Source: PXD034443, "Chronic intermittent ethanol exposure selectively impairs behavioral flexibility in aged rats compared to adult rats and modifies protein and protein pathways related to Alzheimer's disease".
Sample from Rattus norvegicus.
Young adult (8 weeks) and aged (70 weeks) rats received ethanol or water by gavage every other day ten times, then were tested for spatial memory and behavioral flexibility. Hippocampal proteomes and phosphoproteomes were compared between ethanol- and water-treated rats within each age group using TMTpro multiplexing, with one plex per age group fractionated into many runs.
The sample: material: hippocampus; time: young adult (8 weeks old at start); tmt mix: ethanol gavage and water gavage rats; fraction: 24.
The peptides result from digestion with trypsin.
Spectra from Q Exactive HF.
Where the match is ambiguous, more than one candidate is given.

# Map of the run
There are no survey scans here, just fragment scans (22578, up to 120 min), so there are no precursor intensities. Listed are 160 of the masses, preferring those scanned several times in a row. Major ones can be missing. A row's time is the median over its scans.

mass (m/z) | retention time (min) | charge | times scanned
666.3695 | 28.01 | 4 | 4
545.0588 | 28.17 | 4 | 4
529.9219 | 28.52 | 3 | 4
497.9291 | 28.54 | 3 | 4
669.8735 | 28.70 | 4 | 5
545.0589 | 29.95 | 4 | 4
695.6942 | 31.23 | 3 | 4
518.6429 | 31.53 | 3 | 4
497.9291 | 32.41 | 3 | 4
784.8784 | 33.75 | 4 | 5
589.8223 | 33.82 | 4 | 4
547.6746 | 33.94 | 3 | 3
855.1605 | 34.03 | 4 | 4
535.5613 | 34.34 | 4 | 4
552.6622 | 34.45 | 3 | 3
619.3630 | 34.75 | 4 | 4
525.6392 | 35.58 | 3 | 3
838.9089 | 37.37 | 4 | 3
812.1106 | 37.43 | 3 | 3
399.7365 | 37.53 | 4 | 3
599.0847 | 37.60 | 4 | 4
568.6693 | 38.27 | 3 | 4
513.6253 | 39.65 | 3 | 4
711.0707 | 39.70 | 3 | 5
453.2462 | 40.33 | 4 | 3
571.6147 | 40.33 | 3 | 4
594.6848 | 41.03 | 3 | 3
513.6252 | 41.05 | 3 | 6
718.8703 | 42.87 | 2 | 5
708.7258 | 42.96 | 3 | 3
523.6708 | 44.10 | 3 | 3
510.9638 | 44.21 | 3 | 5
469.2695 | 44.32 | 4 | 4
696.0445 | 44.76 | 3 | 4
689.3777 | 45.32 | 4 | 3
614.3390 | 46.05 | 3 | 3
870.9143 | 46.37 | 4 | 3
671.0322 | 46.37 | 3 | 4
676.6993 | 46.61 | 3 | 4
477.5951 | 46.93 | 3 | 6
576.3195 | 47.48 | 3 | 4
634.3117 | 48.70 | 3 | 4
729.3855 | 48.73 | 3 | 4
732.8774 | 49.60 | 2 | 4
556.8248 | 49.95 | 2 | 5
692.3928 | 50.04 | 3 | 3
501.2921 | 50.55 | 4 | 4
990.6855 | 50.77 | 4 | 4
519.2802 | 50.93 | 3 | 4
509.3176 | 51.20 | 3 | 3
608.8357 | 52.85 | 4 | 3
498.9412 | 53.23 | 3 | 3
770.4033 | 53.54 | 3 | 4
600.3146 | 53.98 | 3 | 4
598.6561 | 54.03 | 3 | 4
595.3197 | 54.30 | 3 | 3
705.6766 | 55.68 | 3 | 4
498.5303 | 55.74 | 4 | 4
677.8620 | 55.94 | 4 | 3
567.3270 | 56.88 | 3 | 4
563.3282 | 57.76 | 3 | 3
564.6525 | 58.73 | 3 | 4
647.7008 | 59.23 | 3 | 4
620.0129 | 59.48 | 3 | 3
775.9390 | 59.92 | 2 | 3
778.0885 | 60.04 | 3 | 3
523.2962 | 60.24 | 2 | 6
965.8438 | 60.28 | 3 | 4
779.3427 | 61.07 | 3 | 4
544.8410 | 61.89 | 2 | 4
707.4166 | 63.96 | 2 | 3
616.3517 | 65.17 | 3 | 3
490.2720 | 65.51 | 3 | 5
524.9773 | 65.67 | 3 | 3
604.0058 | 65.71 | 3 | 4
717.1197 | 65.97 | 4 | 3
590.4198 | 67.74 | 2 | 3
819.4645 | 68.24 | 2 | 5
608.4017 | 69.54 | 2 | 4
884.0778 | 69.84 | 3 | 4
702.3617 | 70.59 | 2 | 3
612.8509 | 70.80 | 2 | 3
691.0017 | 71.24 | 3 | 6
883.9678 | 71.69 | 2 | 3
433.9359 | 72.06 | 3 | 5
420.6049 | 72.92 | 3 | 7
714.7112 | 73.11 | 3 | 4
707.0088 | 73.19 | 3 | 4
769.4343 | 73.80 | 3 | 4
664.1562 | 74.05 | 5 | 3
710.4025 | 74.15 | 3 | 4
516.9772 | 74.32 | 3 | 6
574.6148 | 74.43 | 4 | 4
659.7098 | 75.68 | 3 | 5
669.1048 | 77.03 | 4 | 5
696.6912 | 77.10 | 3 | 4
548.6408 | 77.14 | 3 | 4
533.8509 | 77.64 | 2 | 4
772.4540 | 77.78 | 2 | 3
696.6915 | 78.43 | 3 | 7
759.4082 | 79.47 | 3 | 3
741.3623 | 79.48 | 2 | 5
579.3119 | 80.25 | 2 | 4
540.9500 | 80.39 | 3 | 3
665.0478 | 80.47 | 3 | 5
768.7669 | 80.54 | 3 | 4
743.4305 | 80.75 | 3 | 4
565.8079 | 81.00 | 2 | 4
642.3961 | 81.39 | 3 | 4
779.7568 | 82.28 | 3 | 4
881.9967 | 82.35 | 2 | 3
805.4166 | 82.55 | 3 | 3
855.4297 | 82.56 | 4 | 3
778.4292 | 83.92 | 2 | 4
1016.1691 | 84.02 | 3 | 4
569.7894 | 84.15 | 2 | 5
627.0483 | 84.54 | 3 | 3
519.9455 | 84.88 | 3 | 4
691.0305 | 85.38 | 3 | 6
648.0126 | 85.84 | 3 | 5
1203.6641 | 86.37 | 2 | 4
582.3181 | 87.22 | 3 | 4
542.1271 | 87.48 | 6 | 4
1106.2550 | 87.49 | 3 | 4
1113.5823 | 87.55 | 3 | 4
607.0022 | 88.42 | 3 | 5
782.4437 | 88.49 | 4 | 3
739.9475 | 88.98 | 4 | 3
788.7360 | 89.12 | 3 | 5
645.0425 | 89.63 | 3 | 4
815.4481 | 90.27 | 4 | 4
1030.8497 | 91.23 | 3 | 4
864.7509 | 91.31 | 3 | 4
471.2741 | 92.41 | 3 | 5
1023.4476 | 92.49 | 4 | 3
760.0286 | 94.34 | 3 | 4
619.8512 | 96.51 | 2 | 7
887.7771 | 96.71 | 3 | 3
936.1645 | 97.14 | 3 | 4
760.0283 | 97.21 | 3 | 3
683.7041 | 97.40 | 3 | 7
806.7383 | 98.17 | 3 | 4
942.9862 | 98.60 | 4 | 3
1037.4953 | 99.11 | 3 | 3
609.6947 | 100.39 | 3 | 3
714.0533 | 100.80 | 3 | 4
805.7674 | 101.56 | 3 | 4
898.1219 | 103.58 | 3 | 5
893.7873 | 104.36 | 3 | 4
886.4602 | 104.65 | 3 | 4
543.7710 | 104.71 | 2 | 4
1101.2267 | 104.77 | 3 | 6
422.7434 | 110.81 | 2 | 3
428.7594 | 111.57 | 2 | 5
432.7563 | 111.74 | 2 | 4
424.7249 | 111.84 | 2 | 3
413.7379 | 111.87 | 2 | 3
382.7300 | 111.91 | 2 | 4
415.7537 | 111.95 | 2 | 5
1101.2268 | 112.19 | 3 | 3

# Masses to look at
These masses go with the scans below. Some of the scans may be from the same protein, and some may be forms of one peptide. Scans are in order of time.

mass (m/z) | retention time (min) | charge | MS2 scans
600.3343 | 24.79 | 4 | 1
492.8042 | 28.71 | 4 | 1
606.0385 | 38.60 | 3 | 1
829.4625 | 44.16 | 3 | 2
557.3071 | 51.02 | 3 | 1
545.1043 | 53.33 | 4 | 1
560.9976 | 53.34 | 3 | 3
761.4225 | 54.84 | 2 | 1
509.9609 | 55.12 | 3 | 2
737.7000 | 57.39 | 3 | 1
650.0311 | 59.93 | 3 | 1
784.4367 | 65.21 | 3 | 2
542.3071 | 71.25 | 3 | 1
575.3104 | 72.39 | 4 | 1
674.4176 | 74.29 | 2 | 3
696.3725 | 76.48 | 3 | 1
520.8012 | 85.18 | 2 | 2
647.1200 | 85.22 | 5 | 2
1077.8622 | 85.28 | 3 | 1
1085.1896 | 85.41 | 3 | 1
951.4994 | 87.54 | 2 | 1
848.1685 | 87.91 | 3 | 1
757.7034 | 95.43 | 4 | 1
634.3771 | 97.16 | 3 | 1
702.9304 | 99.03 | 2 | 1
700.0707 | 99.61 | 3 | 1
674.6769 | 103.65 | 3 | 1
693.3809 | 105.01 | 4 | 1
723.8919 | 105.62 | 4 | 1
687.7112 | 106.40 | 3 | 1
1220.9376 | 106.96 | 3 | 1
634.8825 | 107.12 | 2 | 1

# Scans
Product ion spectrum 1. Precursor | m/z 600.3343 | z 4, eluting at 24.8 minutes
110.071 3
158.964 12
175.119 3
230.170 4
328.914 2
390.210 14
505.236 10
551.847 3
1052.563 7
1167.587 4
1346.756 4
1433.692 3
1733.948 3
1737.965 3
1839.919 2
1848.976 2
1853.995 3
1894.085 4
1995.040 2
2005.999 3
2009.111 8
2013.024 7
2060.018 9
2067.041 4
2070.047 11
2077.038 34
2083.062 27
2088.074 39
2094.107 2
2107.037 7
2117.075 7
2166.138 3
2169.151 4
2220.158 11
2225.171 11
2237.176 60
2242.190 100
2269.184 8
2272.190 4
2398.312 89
Plausible peptides:
* [TMTpro]-VK[TMTpro]EHEDK[TMTpro]DDASGR (prob. 90%)
Fragment ions:
110.07	imm. H
175.12	y1
390.21	y4
505.24	y5
551.85	b4++
1052.56	y7
1167.59	y8
1346.76	b6
1433.69	y10
1894.09	b8
1995.04	y12
2009.11	b9
2398.31	parent

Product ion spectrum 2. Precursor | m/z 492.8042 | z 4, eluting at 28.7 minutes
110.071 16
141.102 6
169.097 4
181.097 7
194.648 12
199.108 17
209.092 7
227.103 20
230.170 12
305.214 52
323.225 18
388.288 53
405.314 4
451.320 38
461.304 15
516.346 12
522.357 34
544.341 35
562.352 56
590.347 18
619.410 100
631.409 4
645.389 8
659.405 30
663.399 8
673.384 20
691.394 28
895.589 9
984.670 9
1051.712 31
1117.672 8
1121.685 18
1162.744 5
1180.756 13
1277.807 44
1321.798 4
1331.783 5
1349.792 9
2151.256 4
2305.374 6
Plausible peptides:
* EK[TMTpro]EPEK[TMTpro]PAK[TMTpro] (prob. 99%)
Fragment ions:
141.10	internal PA-CO
169.10	internal PA
199.11	internal EP-CO
209.09	internal EP-H2O
227.10	internal EP
305.21	cleaved tag
451.32	y1
522.36	y2
544.34	b2-H2O
562.35	b2
619.41	y3
659.41	internal K[TMTpro]EP
663.40	a3
673.38	b3-H2O
691.39	b3
1051.71	y4
1162.74	y5-H2O
1180.76	y5
1277.81	y6
1321.80	a6
1331.78	b6-H2O
1349.79	b6

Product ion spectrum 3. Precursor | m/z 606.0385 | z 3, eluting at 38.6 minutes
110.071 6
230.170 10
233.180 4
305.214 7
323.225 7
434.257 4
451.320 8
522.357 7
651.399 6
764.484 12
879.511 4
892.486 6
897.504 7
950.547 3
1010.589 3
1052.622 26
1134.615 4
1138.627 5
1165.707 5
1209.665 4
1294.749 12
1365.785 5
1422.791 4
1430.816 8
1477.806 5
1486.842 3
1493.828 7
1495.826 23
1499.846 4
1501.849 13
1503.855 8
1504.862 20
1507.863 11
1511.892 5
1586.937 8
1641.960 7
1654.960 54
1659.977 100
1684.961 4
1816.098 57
Plausible peptides:
* [TMTpro]-EK[TMTpro]ADIEAK[TMTpro] (prob. 99%)
Fragment ions:
305.21	cleaved tag
434.26	b1
451.32	y1
522.36	y2
651.40	y3
764.48	y4
879.51	y5
950.55	y6
1052.62	b4
1165.71	b5
1294.75	b6
1365.79	b7
1816.10	parent

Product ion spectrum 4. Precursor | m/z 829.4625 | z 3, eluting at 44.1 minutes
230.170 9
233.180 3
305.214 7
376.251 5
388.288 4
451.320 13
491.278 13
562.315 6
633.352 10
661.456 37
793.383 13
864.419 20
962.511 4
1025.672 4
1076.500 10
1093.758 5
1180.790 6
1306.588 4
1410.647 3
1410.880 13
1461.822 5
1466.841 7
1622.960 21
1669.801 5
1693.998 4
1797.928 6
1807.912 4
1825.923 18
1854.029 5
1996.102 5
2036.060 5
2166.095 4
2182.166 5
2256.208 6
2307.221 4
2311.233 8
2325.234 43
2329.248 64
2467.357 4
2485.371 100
Plausible peptides:
* [TMTpro]-ADAAC[Carbamidomethyl]APDTESK[TMTpro]PIK[TMTpro] (prob. 99%)
Fragment ions:
305.21	cleaved tag
376.25	b1
451.32	y1
491.28	b2
562.32	b3
633.35	b4
661.46	y3
793.38	b5
864.42	b6
962.51	internal PDTESK[TMTpro]
1076.50	b8
1093.76	y4
1180.79	y5
1306.59	b10
1410.88	y7
1622.96	y9
1694.00	y10
1797.93	a12
1807.91	b12-H2O
1825.92	b12
1854.03	y11
1996.10	y13
2036.06	b14

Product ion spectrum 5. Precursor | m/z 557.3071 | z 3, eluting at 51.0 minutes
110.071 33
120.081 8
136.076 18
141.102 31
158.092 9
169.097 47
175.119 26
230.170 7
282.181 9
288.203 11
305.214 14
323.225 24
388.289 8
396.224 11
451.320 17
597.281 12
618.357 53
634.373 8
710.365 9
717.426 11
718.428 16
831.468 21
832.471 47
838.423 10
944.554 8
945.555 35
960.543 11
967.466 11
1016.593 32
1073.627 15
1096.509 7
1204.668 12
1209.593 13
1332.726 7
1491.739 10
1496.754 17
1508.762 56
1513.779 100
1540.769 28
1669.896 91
Plausible peptides:
* [TMTpro]-RLEEQLMQYR (prob. 99%)
Fragment ions:
136.08	imm. Y
158.09	y1-NH3
175.12	y1
305.21	cleaved tag
597.28	y4
710.37	y5
838.42	y6
960.54	b5
967.47	y7
1073.63	b6
1096.51	y8
1204.67	b7
1209.59	y9
1332.73	b8
1669.90	parent

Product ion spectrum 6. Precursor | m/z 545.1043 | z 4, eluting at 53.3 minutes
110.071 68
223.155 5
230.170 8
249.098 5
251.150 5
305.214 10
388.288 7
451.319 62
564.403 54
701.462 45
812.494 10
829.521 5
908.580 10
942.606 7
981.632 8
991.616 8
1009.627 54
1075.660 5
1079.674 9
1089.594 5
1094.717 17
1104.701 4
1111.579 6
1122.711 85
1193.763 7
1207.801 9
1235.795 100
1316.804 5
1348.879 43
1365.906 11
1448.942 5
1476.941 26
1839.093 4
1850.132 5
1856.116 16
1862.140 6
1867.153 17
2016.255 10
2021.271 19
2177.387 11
Plausible peptides:
* [TMTpro]-K[TMTpro]GNTLLLQHLK[TMTpro] (prob. 99%)
Fragment ions:
110.07	imm. H
223.16	internal HL-CO
251.15	internal HL
305.21	cleaved tag
451.32	y1
564.40	y2
701.46	y3
812.49	y4-NH3
829.52	y4
908.58	b3
942.61	y5
981.63	a4
991.62	b4-H2O
1009.63	b4
1094.72	a5
1104.70	b5-H2O
1122.71	b5
1207.80	a6
1235.80	b6
1348.88	b7
1448.94	a8
1476.94	b8
2177.39	parent

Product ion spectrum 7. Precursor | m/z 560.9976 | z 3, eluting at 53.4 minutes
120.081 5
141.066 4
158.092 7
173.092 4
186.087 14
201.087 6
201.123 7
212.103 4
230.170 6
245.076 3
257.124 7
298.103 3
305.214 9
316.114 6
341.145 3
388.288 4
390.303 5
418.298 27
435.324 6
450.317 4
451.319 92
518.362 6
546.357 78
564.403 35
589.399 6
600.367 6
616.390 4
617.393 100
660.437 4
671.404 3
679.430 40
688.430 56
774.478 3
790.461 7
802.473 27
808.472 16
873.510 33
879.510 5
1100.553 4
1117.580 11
Plausible peptides:
* [TMTpro]-LQAANAEDIK[TMTpro] (prob. 99%)
Fragment ions:
158.09	internal AN-CO
173.09	internal AE-CO
186.09	internal AN
201.09	internal AE
245.08	internal ED
257.12	internal AAN
298.10	internal AED-H2O
305.21	cleaved tag
316.11	internal AED
390.30	a1
418.30	b1
451.32	y1
518.36	a2
546.36	b2
564.40	y2
589.40	a3
600.37	b3-NH3
617.39	b3
660.44	a4
671.40	b4-NH3
679.43	y3
688.43	b4
774.48	a5
790.46	y4-H2O
802.47	b5
808.47	y4
873.51	b6
879.51	y5
1100.55	b8-NH3
1117.58	b8

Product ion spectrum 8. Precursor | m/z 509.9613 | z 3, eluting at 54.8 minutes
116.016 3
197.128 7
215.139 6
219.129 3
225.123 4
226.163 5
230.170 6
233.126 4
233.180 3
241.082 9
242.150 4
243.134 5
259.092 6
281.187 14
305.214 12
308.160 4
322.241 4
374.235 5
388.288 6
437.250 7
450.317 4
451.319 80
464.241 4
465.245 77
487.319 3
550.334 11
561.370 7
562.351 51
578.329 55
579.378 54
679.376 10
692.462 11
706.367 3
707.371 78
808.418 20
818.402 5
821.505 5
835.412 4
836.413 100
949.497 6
Plausible peptides:
* [TMTpro]-C[Carbamidomethyl]LEELQK[TMTpro] (prob. 99%)
Fragment ions:
215.14	internal LE-CO
225.12	internal LE-H2O
226.16	y1++
241.08	internal EE-H2O
242.15	internal LQ
243.13	internal LE
259.09	internal EE
305.21	cleaved tag
437.25	a1
451.32	y1
465.25	b1
550.33	a2
561.37	y2-H2O
562.35	y2-NH3
578.33	b2
579.38	y2
679.38	a3
692.46	y3
707.37	b3
808.42	a4
818.40	b4-H2O
821.51	y4
836.41	b4
949.50	b5

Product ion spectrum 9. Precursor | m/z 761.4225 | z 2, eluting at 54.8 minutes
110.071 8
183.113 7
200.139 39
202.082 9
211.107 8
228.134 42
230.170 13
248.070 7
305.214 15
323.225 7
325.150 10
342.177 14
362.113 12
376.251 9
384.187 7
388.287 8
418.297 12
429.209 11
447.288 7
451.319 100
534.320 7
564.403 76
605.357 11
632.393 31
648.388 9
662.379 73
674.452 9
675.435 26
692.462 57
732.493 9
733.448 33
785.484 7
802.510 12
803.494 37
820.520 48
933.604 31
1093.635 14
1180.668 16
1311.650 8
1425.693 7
Plausible peptides:
* NLNSC[Carbamidomethyl]LQQLK[TMTpro] (prob. 99%)
Fragment ions:
200.14	a2
202.08	internal NS
211.11	b2-NH3
228.13	b2
248.07	internal SC[Carbamidomethyl]
305.21	cleaved tag
325.15	b3-NH3
342.18	b3
362.11	internal NSC[Carbamidomethyl]
429.21	b4
451.32	y1
564.40	y2
674.45	y3-H2O
675.44	y3-NH3
692.46	y3
802.51	y4-H2O
803.49	y4-NH3
820.52	y4
933.60	y5
1093.64	y6
1180.67	y7

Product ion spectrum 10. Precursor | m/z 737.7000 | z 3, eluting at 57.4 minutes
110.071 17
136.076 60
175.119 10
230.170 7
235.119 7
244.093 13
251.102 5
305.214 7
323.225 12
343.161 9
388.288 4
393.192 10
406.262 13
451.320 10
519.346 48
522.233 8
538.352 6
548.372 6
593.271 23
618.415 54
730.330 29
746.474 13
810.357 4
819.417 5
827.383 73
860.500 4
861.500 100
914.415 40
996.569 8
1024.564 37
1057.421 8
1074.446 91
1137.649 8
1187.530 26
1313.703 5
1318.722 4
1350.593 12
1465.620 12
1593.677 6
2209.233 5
Plausible peptides:
* [TMTpro]-TIVQDYIC[Carbamidomethyl]SPHAESMR (prob. 99%)
Fragment ions:
110.07	imm. H
136.08	imm. Y
175.12	y1
235.12	internal PH
244.09	internal QD
305.21	cleaved tag
343.16	internal VQD
393.19	y3
406.26	b1
519.35	b2
522.23	y4
593.27	y5
618.42	b3
730.33	y6
746.47	b4
810.36	y7-NH3
827.38	y7
861.50	b5
914.42	y8
996.57	a6
1024.56	b6
1057.42	y9-NH3
1074.45	y9
1137.65	b7
1187.53	y10
1350.59	y11
1465.62	y12
1593.68	y13

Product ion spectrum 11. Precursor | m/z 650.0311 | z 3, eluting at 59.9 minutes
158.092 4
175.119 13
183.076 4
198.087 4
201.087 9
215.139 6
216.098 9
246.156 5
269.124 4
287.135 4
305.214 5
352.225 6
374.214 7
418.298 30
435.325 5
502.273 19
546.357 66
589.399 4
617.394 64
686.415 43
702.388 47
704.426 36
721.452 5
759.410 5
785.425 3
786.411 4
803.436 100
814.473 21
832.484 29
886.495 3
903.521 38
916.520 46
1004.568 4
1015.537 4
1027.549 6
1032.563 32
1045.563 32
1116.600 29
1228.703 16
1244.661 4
Plausible peptides:
* [TMTpro]-LQASQAEITSLQQAR (prob. 99%)
Fragment ions:
158.09	y1-NH3
175.12	y1
183.08	internal AE-H2O
198.09	internal SQ-H2O
201.09	internal AE
215.14	internal IT
216.10	internal SQ
246.16	y2
269.12	internal QAS-H2O
287.14	internal QAS
305.21	cleaved tag
374.21	y3
418.30	b1
502.27	y4
546.36	b2
589.40	a3
617.39	b3
686.42	b4-H2O
702.39	y6
704.43	b4
785.43	y7-H2O
786.41	y7-NH3
803.44	y7
814.47	b5-H2O
832.48	b5
886.50	b6-NH3
903.52	b6
916.52	y8
1004.57	a7
1015.54	b7-NH3
1027.55	y9-H2O
1032.56	b7
1045.56	y9
1116.60	y10
1244.66	y11

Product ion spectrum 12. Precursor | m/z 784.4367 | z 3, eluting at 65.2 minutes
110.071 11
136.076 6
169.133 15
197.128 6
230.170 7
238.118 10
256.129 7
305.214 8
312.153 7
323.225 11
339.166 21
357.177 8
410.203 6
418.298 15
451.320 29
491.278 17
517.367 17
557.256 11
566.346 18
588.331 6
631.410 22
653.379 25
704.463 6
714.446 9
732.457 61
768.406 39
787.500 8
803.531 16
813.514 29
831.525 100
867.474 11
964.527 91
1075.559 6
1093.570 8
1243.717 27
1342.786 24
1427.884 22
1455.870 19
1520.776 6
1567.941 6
Plausible peptides:
* [TMTpro]-LVNTVPSATAEPVDSDK[TMTpro] (prob. 99%)
Fragment ions:
169.13	internal VP-CO
197.13	internal VP
238.12	internal PSA-H2O
256.13	internal PSA
305.21	cleaved tag
312.15	internal PVD
357.18	internal PSAT
418.30	b1
451.32	y1
517.37	b2
557.26	internal PSATAE
566.35	y2
631.41	b3
653.38	y3
704.46	a4
714.45	b4-H2O
732.46	b4
768.41	y4
803.53	a5
813.51	b5-H2O
831.53	b5
867.47	y5
964.53	y6
1075.56	y7-H2O
1093.57	y7
1520.78	y12

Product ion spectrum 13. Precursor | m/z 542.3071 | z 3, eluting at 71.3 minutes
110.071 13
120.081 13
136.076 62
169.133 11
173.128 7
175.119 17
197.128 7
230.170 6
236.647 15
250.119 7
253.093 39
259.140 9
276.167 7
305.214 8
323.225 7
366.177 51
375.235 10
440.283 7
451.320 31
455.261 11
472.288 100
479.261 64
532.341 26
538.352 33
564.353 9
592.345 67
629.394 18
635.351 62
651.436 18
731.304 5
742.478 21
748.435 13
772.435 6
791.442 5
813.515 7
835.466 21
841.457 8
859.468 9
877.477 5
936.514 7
Plausible peptides:
* DHILLPTSIYPVTR (prob. 99%)
Fragment ions:
110.07	imm. H
136.08	imm. Y
169.13	internal PV-CO
175.12	y1
197.13	internal PV
236.65	y4++
253.09	b2
259.14	y2-NH3
276.17	y2
366.18	b3
375.24	y3
455.26	y4-NH3
472.29	y4
479.26	b4
564.35	a5
592.35	b5
635.35	y5
748.44	y6
772.44	b7-H2O
835.47	y7
859.47	b8-H2O
877.48	b8
936.51	y8

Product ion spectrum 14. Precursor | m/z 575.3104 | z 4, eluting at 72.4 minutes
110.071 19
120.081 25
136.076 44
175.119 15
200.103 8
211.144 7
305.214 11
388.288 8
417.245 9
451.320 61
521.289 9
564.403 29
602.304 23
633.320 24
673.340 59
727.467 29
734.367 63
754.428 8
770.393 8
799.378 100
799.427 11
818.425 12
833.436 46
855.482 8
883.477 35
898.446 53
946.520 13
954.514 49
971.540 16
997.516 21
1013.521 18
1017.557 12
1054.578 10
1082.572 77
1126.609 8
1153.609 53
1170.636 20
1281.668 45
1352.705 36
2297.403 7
Plausible peptides:
* [TMTpro]-C[Carbamidomethyl]HAPLAQAQALVTSELER (prob. 99%)
Fragment ions:
110.07	imm. H
175.12	y1
200.10	internal AQ
211.14	internal PL
305.21	cleaved tag
417.25	y3
602.30	b2
633.32	y5
673.34	b3
734.37	y6
770.39	b4
833.44	y7
855.48	a5
883.48	b5
946.52	y8
954.51	b6
1017.56	y9
1054.58	a7
1082.57	b7
1153.61	b8
1281.67	b9
1352.71	b10

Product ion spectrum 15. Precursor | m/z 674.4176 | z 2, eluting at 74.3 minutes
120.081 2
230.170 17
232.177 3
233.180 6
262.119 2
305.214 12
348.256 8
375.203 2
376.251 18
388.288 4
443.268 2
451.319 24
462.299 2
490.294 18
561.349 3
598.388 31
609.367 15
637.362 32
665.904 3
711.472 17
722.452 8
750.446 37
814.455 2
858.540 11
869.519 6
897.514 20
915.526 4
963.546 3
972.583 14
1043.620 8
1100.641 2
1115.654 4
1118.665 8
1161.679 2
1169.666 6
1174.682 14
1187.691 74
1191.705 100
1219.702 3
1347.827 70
Plausible peptides:
* [TMTpro]-AGGFLFK[TMTpro] (prob. 98%)
Fragment ions:
120.08	imm. F
262.12	internal GGF
305.21	cleaved tag
348.26	a1
375.20	internal GGFL
376.25	b1
451.32	y1
462.30	a3
490.29	b3
598.39	y2
609.37	a4
637.36	b4
665.90	parent-NH3++
711.47	y3
722.45	a5
750.45	b5
858.54	y4
869.52	a6
897.51	b6
972.58	y6
1347.83	parent

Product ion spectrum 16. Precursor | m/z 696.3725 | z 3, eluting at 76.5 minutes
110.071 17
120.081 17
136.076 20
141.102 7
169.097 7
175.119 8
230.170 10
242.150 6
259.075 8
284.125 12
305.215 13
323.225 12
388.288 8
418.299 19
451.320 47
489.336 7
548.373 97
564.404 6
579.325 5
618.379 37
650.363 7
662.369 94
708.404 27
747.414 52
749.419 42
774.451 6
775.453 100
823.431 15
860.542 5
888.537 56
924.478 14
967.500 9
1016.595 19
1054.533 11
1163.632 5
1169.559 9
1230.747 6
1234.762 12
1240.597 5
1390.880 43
Plausible peptides:
* [TMTpro]-LEDIIQM[Oxidation]TDC[Carbamidomethyl]PK[TMTpro] (prob. 99%)
Fragment ions:
242.15	internal IQ
305.22	cleaved tag
418.30	b1
451.32	y1
548.37	y2
662.37	b3
708.40	y3
775.45	b4
823.43	y4
860.54	a5
888.54	b5
924.48	y5
1016.60	b6
1163.63	b7
Likely interfering peptide: [TMTpro]-LAEMPADSGYPAYLGAR [z=3] - y1 175.12, b2 489.34, y5 579.33, b3 618.38, y6 650.36, y7 747.41, b4 749.42, y9 967.50, y10 1054.53, y11 1169.56, y12 1240.60

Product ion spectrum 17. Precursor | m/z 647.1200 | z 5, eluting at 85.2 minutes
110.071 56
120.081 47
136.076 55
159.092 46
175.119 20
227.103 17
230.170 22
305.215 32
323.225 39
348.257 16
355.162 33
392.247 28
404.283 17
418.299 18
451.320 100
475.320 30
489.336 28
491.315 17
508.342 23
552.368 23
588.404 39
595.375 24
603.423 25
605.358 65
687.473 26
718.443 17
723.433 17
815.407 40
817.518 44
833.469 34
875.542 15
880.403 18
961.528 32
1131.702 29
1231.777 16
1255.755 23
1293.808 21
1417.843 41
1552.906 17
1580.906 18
Plausible peptides:
* [TMTpro]-SVNLDQWTPEQIQC[Carbamidomethyl]MQDMGNTK[TMTpro] (prob. 90%)
Fragment ions:
159.09	imm. W
305.22	cleaved tag
355.16	internal PEQ
392.25	b1
451.32	y1
491.32	b2
552.37	y2
605.36	b3
718.44	b4
723.43	y4
833.47	b5
961.53	b6

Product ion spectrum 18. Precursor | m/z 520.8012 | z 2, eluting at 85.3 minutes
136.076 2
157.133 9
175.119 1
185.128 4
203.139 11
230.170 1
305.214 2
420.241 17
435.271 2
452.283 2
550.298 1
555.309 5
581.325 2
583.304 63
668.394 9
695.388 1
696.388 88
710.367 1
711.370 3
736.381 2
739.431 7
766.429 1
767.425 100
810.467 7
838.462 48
Plausible peptides:
* [TMTpro]-DYLAALA (prob. 60%)
* [TMTpro]-DYLAAIA (prob. 35%)
The sequence fits with Ile and with Leu.
Fragment ions, taking the likeliest candidate:
136.08	imm. Y
185.13	y2-H2O
203.14	y2
305.21	cleaved tag
420.24	b1
555.31	a2
583.30	b2
668.39	a3
696.39	b3
739.43	a4
767.43	b4
810.47	a5
838.46	b5

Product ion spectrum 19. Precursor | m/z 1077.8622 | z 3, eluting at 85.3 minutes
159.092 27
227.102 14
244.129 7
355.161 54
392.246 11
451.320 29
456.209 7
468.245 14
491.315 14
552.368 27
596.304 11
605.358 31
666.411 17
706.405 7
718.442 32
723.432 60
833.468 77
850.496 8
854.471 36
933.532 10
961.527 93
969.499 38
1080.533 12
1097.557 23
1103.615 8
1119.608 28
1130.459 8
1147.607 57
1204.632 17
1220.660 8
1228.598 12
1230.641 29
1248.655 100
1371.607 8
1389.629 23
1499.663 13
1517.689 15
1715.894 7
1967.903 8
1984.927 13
The same neutral mass as scan 17, at another charge and at about the same time. The peaks in common include that scan's b2, b3, b4, b5, b6, y1, y2 and y4.
Plausible peptides:
* [TMTpro]-SVNLDQWTPEQIQC[Carbamidomethyl]MQDMGNTK[TMTpro] (prob. 99%)
Fragment ions:
159.09	imm. W
227.10	internal PE
355.16	internal PEQ
392.25	b1
451.32	y1
456.21	internal TPEQ
468.25	internal PEQI
491.32	b2
552.37	y2
596.30	internal PEQIQ
605.36	b3
666.41	y3
706.41	y4-NH3
718.44	b4
723.43	y4
833.47	b5
854.47	y5
933.53	a6
961.53	b6
969.50	y6
1080.53	y7-NH3
1097.56	y7
1119.61	a7
1147.61	b7
1220.66	a8
1228.60	y8
1230.64	b8-H2O
1248.66	b8
1371.61	y9-NH3
1499.66	y10-NH3
1715.89	b12

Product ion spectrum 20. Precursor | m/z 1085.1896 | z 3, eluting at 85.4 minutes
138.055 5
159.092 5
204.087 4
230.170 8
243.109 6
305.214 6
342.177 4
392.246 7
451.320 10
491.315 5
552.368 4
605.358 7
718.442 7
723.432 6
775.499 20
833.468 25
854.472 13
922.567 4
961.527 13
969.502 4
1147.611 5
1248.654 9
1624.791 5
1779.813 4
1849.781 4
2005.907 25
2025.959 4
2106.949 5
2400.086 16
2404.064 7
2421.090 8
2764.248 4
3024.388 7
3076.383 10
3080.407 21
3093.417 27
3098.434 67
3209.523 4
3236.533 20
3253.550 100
Compared with scan 19, this peptide measures about 21.98 Da heavier. Shared peaks include scan 19's b6, b7, b8, y1, y2, y4, y5 and y6.
Plausible peptides:
* [TMTpro]-SVNLDQWTPEQIQC[Carbamidomethyl]MQDMGNTK[TMTpro] plus a sodium ion in place of a proton (+21.982 Da), site not determined (prob. 90%)
Fragment ions:
159.09	imm. W
305.21	cleaved tag
392.25	b1
451.32	y1
491.32	b2
552.37	y2
605.36	b3
718.44	b4
723.43	y4
833.47	b5
854.47	y5
961.53	b6
969.50	y6
1147.61	b7
1248.65	b8
1624.79	b11
2005.91	y14
2025.96	b14
2106.95	y15
2400.09	b17
2404.06	y17-NH3
2421.09	y17
3253.55	parent

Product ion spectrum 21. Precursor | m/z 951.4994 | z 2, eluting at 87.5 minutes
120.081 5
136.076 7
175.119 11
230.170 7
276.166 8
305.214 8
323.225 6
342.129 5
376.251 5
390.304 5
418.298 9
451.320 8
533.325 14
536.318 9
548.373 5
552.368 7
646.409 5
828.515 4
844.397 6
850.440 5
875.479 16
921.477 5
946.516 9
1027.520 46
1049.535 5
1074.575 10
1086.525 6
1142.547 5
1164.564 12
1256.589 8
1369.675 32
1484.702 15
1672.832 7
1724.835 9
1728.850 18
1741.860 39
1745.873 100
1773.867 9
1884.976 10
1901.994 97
Plausible peptides:
* [TMTpro]-LDLNDAQYETLFR (prob. 99%)
Fragment ions:
120.08	imm. F
136.08	imm. Y
175.12	y1
305.21	cleaved tag
390.30	a1
418.30	b1
533.33	b2
536.32	y4
646.41	b3
875.48	b5
946.52	b6
1027.52	y8
1074.58	b7
1142.55	y9
1256.59	y10
1369.68	y11
1484.70	y12
1901.99	parent
Likely interfering peptide: [TMTpro]-NISC[Carbamidomethyl]AAQDPEDLSTFAYITK[TMTpro] [z=3] - y1 451.32, y2 552.37, y4 828.52, b5 850.44, b6 921.48, b7 1049.54, b8 1164.56

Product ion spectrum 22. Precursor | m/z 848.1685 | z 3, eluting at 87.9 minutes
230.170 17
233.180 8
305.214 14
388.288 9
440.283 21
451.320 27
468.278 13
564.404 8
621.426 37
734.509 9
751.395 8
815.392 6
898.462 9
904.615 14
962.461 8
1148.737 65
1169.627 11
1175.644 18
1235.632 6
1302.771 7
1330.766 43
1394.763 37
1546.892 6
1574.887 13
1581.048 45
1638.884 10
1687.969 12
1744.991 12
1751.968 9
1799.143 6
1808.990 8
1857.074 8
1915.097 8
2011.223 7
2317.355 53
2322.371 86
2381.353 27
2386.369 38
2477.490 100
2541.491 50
Plausible peptides:
* [TMTpro]-YM[Oxidation]EAFK[TMTpro]PFLGIGLK[TMTpro] (prob. 99%)
Fragment ions:
305.21	cleaved tag
440.28	a1
451.32	y1
468.28	b1
564.40	y2
621.43	y3
734.51	y4
751.40	b4-CH4SO
815.39	b4
898.46	b5-CH4SO
904.62	y6
962.46	b5
1148.74	y8
1330.77	b6-CH4SO
1394.76	b6
1574.89	b8-CH4SO
1581.05	y9
1638.88	b8
1687.97	b9-CH4SO
1744.99	b10-CH4SO
1751.97	b9
1799.14	y11
1808.99	b10
1915.10	b12-CH4SO
2011.22	y13-CH4SO

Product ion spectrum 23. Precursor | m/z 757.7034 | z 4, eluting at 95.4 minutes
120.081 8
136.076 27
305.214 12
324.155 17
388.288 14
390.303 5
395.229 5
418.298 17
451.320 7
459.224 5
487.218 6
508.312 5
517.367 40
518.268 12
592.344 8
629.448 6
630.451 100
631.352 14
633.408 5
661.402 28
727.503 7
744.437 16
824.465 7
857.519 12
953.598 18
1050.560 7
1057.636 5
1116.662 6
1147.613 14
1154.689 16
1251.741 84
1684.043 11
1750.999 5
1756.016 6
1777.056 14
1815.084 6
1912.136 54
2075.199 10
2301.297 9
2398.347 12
Plausible peptides:
* [TMTpro]-IVLPPEYPMK[TMTpro]PPSIILLTANGR (prob. 99%)
Fragment ions:
136.08	imm. Y
305.21	cleaved tag
324.16	internal PPE
390.30	a1
395.23	internal PPSI
418.30	b1
487.22	internal PPEY
508.31	internal PPSII
517.37	b2
518.27	y5
630.45	b3
631.35	y6
661.40	internal PMK[TMTpro]
727.50	b4
744.44	y7
824.47	internal YPMK[TMTpro]
857.52	y8
953.60	b6
1050.56	internal PEYPMK[TMTpro]
1057.64	y10
1116.66	b7
1154.69	y11
1251.74	y12
1684.04	y13
1777.06	b10
1815.08	y14
1912.14	y15
2075.20	y16
2301.30	y18
2398.35	y19

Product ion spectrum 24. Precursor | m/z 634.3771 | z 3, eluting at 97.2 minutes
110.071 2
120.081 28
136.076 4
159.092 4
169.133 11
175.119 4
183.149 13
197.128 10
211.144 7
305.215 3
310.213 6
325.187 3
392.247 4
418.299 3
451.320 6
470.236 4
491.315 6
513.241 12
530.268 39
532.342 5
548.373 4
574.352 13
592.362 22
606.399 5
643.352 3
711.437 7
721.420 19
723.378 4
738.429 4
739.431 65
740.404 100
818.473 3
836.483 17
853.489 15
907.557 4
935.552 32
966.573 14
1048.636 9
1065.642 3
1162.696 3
Plausible peptides:
* [TMTpro]-SVTFPVLLPIPGSNR (prob. 99%)
Fragment ions:
120.08	imm. F
169.13	internal PV-CO
175.12	y1
183.15	internal LP-CO
197.13	internal PV
211.14	internal LP
305.22	cleaved tag
310.21	internal PVL
392.25	b1
491.32	b2
513.24	y5-NH3
530.27	y5
574.35	b3-H2O
592.36	b3
643.35	y6
711.44	a4
721.42	b4-H2O
723.38	y7-NH3
739.43	b4
740.40	y7
818.47	b5-H2O
836.48	b5
853.49	y8
907.56	a6
935.55	b6
966.57	y9
1048.64	b7
1065.64	y10
1162.70	y11

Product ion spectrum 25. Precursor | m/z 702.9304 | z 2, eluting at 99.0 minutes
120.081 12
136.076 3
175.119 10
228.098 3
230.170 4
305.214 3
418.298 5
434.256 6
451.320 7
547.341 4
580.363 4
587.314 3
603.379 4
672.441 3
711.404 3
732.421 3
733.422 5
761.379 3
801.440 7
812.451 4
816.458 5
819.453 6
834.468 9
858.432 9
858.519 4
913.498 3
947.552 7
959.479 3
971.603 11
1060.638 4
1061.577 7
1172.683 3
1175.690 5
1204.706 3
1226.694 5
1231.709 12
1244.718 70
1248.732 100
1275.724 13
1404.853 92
Plausible peptides:
* [TMTpro]-ELWTILLGR (prob. 90%)
Fragment ions:
175.12	y1
305.21	cleaved tag
434.26	b1
547.34	b2
672.44	y6
733.42	b3
816.46	b4-H2O
834.47	b4
858.52	y7
947.55	b5
971.60	y8
1060.64	b6
1404.85	parent

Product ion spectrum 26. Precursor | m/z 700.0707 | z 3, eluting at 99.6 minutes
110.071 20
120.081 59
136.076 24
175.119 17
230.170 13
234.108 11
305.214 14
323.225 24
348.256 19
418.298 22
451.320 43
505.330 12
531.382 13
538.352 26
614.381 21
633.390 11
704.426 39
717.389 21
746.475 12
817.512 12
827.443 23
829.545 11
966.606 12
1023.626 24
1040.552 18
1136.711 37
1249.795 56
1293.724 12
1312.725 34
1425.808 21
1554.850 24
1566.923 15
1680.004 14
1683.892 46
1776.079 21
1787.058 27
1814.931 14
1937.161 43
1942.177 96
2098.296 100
Plausible peptides:
* [TMTpro]-IGGTAIQLNVFQYLTR (prob. 90%)
Fragment ions:
120.08	imm. F
136.08	imm. Y
175.12	y1
305.21	cleaved tag
418.30	b1
633.39	b4
704.43	b5
817.51	b6
827.44	y6
1040.55	y8

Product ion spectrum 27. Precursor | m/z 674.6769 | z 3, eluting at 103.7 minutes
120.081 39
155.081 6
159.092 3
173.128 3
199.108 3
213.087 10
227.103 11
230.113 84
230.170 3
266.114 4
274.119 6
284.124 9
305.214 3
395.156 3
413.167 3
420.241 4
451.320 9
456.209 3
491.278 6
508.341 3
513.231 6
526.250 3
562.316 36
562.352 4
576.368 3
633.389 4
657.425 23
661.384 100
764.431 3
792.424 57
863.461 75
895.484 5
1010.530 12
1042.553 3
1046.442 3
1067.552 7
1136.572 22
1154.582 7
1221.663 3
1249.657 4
Plausible peptides:
* [TMTpro]-DAAVMAFGSILEGPEPN (prob. 99%)
Fragment ions:
120.08	imm. F
155.08	internal GP
199.11	internal PE-CO
213.09	y2-NH3
227.10	internal PE
230.11	y2
266.11	internal EGP-H2O
284.12	internal EGP
305.21	cleaved tag
413.17	internal EGPE
420.24	b1
456.21	y4
491.28	b2
513.23	y5
562.32	b3
633.39	a4
661.38	b4
764.43	a5
792.42	b5
863.46	b6
1010.53	b7
1067.55	b8
1136.57	b9-H2O
1154.58	b9
1249.66	b10-H2O

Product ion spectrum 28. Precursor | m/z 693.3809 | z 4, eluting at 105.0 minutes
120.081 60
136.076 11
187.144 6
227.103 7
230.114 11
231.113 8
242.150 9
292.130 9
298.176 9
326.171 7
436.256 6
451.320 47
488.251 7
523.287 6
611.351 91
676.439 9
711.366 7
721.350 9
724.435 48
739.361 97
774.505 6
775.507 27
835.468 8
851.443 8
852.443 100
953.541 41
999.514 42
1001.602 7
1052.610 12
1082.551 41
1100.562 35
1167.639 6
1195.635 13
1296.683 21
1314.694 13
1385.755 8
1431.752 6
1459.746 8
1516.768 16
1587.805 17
Plausible peptides:
* [TMTpro]-MSSELFTLTYGALVTQLC[Carbamidomethyl]K[TMTpro] (prob. 99%)
Fragment ions:
120.08	imm. F
136.08	imm. Y
230.11	internal TQ
242.15	internal QL
292.13	internal YGA
436.26	b1
451.32	y1
523.29	b2
611.35	y2
711.37	a4
721.35	b4-H2O
724.44	y3
739.36	b4
835.47	y4-NH3
852.44	b5
953.54	y5
999.51	b6
1052.61	y6
1082.55	b7-H2O
1100.56	b7
1195.64	b8-H2O
1296.68	b9-H2O
1314.69	b9
1385.76	parent++
1459.75	b10-H2O
1516.77	b11-H2O
1587.81	b12-H2O

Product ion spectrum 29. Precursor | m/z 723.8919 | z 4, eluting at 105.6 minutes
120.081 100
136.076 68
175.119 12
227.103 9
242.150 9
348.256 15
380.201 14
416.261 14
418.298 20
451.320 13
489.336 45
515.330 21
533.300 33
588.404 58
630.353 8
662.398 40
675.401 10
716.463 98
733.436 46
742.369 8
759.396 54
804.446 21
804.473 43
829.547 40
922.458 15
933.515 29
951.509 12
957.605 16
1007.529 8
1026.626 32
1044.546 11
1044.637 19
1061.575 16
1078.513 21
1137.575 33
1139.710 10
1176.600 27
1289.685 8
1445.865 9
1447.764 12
Plausible peptides:
* [TMTpro]-IAVQLQSIEADMLDQEAAFVQIR (prob. 99%)
Fragment ions:
120.08	imm. F
175.12	y1
242.15	internal QL
416.26	y3
418.30	b1
489.34	b2
515.33	y4
588.40	b3
662.40	y5
716.46	b4
733.44	y6
804.47	y7
829.55	b5
933.52	y8
957.61	b6
1026.63	b7-H2O
1044.55	y9-NH3
1044.64	b7
1061.58	y9
1139.71	b8-H2O
1176.60	y10
1289.69	y11

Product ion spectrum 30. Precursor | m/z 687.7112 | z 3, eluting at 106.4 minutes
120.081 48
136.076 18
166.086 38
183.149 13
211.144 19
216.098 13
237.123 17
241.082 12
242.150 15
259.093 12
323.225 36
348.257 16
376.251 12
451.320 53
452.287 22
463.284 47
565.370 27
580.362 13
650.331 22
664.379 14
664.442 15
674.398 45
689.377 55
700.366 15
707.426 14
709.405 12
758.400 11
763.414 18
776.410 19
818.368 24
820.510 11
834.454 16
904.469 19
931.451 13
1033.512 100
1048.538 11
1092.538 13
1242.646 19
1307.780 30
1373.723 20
Plausible peptides:
* [TMTpro]-ASPESQEPLIQLVQAF (prob. 99%)
Fragment ions:
120.08	imm. F
166.09	y1
183.15	internal PL-CO
211.14	internal PL
216.10	internal SQ
237.12	y2
242.15	internal IQ
348.26	a1
376.25	b1
452.29	internal PLIQ
463.28	b2
565.37	internal PLIQL
664.44	internal PLIQLV
689.38	b4
758.40	b5-H2O
776.41	b5
904.47	b6
1033.51	b7

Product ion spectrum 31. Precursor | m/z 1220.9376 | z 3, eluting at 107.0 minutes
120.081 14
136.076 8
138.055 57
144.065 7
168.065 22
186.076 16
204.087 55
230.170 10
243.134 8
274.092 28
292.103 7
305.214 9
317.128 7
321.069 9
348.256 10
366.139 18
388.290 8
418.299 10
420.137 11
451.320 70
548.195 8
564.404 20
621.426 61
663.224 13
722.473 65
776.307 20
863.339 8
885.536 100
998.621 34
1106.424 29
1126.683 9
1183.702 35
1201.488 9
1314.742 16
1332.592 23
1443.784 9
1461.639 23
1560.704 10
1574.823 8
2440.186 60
Plausible peptides:
* C[Carbamidomethyl]C[Carbamidomethyl]VQDLSDQLLEVVGLEGAMEMGQIYTGLK[TMTpro] (prob. 99%)
Fragment ions:
136.08	imm. Y
243.13	internal LE
305.21	cleaved tag
317.13	internal MGQ
321.07	b2
420.14	b3
451.32	y1
548.20	b4
564.40	y2
621.43	y3
663.22	b5
722.47	y4
776.31	b6
863.34	b7
885.54	y5
998.62	y6
1106.42	b9
1126.68	y7
1183.70	y8
1201.49	b10-H2O
1314.74	y9
1332.59	b11
1443.78	y10
1461.64	b12
1560.70	b13
1574.82	y11

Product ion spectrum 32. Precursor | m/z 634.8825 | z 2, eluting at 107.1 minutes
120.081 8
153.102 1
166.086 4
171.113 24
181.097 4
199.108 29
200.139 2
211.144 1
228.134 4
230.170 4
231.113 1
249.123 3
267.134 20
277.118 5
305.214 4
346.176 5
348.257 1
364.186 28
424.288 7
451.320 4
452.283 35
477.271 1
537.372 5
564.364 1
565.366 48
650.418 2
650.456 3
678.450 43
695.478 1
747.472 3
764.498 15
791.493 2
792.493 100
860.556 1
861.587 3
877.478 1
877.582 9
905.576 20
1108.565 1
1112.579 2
Plausible peptides:
* [TMTpro]-FILNLPTF (prob. 99%)
Fragment ions:
120.08	imm. F
166.09	y1
171.11	internal PT-CO
181.10	internal PT-H2O
199.11	internal PT
200.14	internal LN-CO
211.14	internal LP
228.13	internal LN
249.12	y2-H2O
267.13	y2
305.21	cleaved tag
346.18	y3-H2O
364.19	y3
424.29	a1
452.28	b1
477.27	y4
537.37	a2
565.37	b2
650.46	a3
678.45	b3
764.50	a4
792.49	b4
877.58	a5
905.58	b5

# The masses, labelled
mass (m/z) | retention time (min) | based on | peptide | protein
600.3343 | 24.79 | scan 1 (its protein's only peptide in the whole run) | [TMTpro]-VK[TMTpro]EHEDK[TMTpro]DDASGR | Camsap1 (rests on one peptide)
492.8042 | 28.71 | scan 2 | EK[TMTpro]EPEK[TMTpro]PAK[TMTpro] | Smap1
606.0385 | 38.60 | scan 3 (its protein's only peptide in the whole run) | [TMTpro]-EK[TMTpro]ADIEAK[TMTpro] | Fchsd2 (rests on one peptide)
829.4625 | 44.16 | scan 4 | [TMTpro]-ADAAC[Carbamidomethyl]APDTESK[TMTpro]PIK[TMTpro] | Dgkg
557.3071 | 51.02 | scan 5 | [TMTpro]-RLEEQLMQYR | Golga3
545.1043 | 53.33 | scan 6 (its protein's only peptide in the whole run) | [TMTpro]-K[TMTpro]GNTLLLQHLK[TMTpro] | Ube2q1 (rests on one peptide)
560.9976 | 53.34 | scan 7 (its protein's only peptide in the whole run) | [TMTpro]-LQAANAEDIK[TMTpro] | Nucb1 (rests on one peptide)
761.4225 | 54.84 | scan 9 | NLNSC[Carbamidomethyl]LQQLK[TMTpro] | Golga3
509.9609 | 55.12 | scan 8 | [TMTpro]-C[Carbamidomethyl]LEELQK[TMTpro] | Psmb2
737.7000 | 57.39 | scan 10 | [TMTpro]-TIVQDYIC[Carbamidomethyl]SPHAESMR | Rasgrf2
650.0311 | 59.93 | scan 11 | [TMTpro]-LQASQAEITSLQQAR | Golga3
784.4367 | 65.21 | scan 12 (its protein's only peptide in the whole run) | [TMTpro]-LVNTVPSATAEPVDSDK[TMTpro] | Cars2 (rests on one peptide)
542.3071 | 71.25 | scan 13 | DHILLPTSIYPVTR | Dgkg
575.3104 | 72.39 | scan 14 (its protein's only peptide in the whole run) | [TMTpro]-C[Carbamidomethyl]HAPLAQAQALVTSELER | Fam136a (rests on one peptide)
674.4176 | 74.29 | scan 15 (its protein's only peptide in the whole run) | [TMTpro]-AGGFLFK[TMTpro] | Synm (rests on one peptide)
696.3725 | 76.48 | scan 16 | [TMTpro]-LEDIIQM[Oxidation]TDC[Carbamidomethyl]PK[TMTpro] | Rasgrf2
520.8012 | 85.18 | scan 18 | [TMTpro]-DYLAALA (I or L uncertain) | Psmb2 (or a close relative)
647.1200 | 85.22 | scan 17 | [TMTpro]-SVNLDQWTPEQIQC[Carbamidomethyl]MQDMGNTK[TMTpro] | Smap1
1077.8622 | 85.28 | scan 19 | [TMTpro]-SVNLDQWTPEQIQC[Carbamidomethyl]MQDMGNTK[TMTpro] | Smap1
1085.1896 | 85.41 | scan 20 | [TMTpro]-SVNLDQWTPEQIQC[Carbamidomethyl]MQDMGNTK[TMTpro] and a sodium ion in place of a proton (+21.982 Da), position not fixed by the fragments | Smap1
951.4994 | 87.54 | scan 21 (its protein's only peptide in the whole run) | [TMTpro]-LDLNDAQYETLFR | Ggh (rests on one peptide)
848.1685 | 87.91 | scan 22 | [TMTpro]-YM[Oxidation]EAFK[TMTpro]PFLGIGLK[TMTpro] | Kpnb1
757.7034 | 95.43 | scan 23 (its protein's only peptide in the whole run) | [TMTpro]-IVLPPEYPMK[TMTpro]PPSIILLTANGR | Ube2j1 (rests on one peptide)
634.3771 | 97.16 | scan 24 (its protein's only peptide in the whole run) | [TMTpro]-SVTFPVLLPIPGSNR | Trak2 (rests on one peptide)
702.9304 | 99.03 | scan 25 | [TMTpro]-ELWTILLGR | Nup188
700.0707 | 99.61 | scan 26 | [TMTpro]-IGGTAIQLNVFQYLTR | Nup188
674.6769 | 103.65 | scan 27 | [TMTpro]-DAAVMAFGSILEGPEPN | Kpnb1
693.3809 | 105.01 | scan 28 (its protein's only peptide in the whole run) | [TMTpro]-MSSELFTLTYGALVTQLC[Carbamidomethyl]K[TMTpro] | Trappc3 (rests on one peptide)
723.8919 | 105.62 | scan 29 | [TMTpro]-IAVQLQSIEADMLDQEAAFVQIR | Golga3
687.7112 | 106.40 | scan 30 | [TMTpro]-ASPESQEPLIQLVQAF | Nup188
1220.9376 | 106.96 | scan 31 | C[Carbamidomethyl]C[Carbamidomethyl]VQDLSDQLLEVVGLEGAMEMGQIYTGLK[TMTpro] | Dgkg
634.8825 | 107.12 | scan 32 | [TMTpro]-FILNLPTF | Psmb2

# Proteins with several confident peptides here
- Scans 2, 17, 19 and 20: 2 peptides of Small ArfGAP 1 (Smap1, A0ABK0L9X6). These scans cover residues 174-195 and 280-288 of its 569 residues.
- Scans 4, 13 and 31: 3 peptides of Diacylglycerol kinase gamma (Dgkg, P49620). These scans cover residues 113-127, 387-400 and 692-721 of its 788 residues.
- Scans 5, 9, 11 and 29: 4 peptides of Golgin A3 (Golga3, D3ZLD5). These scans cover residues 157-166, 557-571, 634-656 and 1422-1431 of its 1487 residues.
- Scans 8, 18 and 32: 3 peptides of Proteasome subunit beta type-2 (Psmb2, P40307). These scans cover residues 119-125, 163-169 and 171-178 of its 201 residues. 1 of the peptides could also come from a close relative.
- Scans 10 and 16: 2 peptides of Ras-specific guanine nucleotide-releasing factor 2 (Rasgrf2, Q99JE4). These scans cover residues 227-242 and 936-947 of its 1190 residues.
- Scans 22 and 27: 2 peptides of Importin subunit beta-1 (Kpnb1, P52296). These scans cover residues 383-399 and 645-658 of its 875 residues.
- Scans 25, 26 and 30: 3 peptides of Nucleoporin NUP188 (Nup188, F1LRC6). These scans cover residues 15-23, 345-360 and 1733-1748 of its 1754 residues.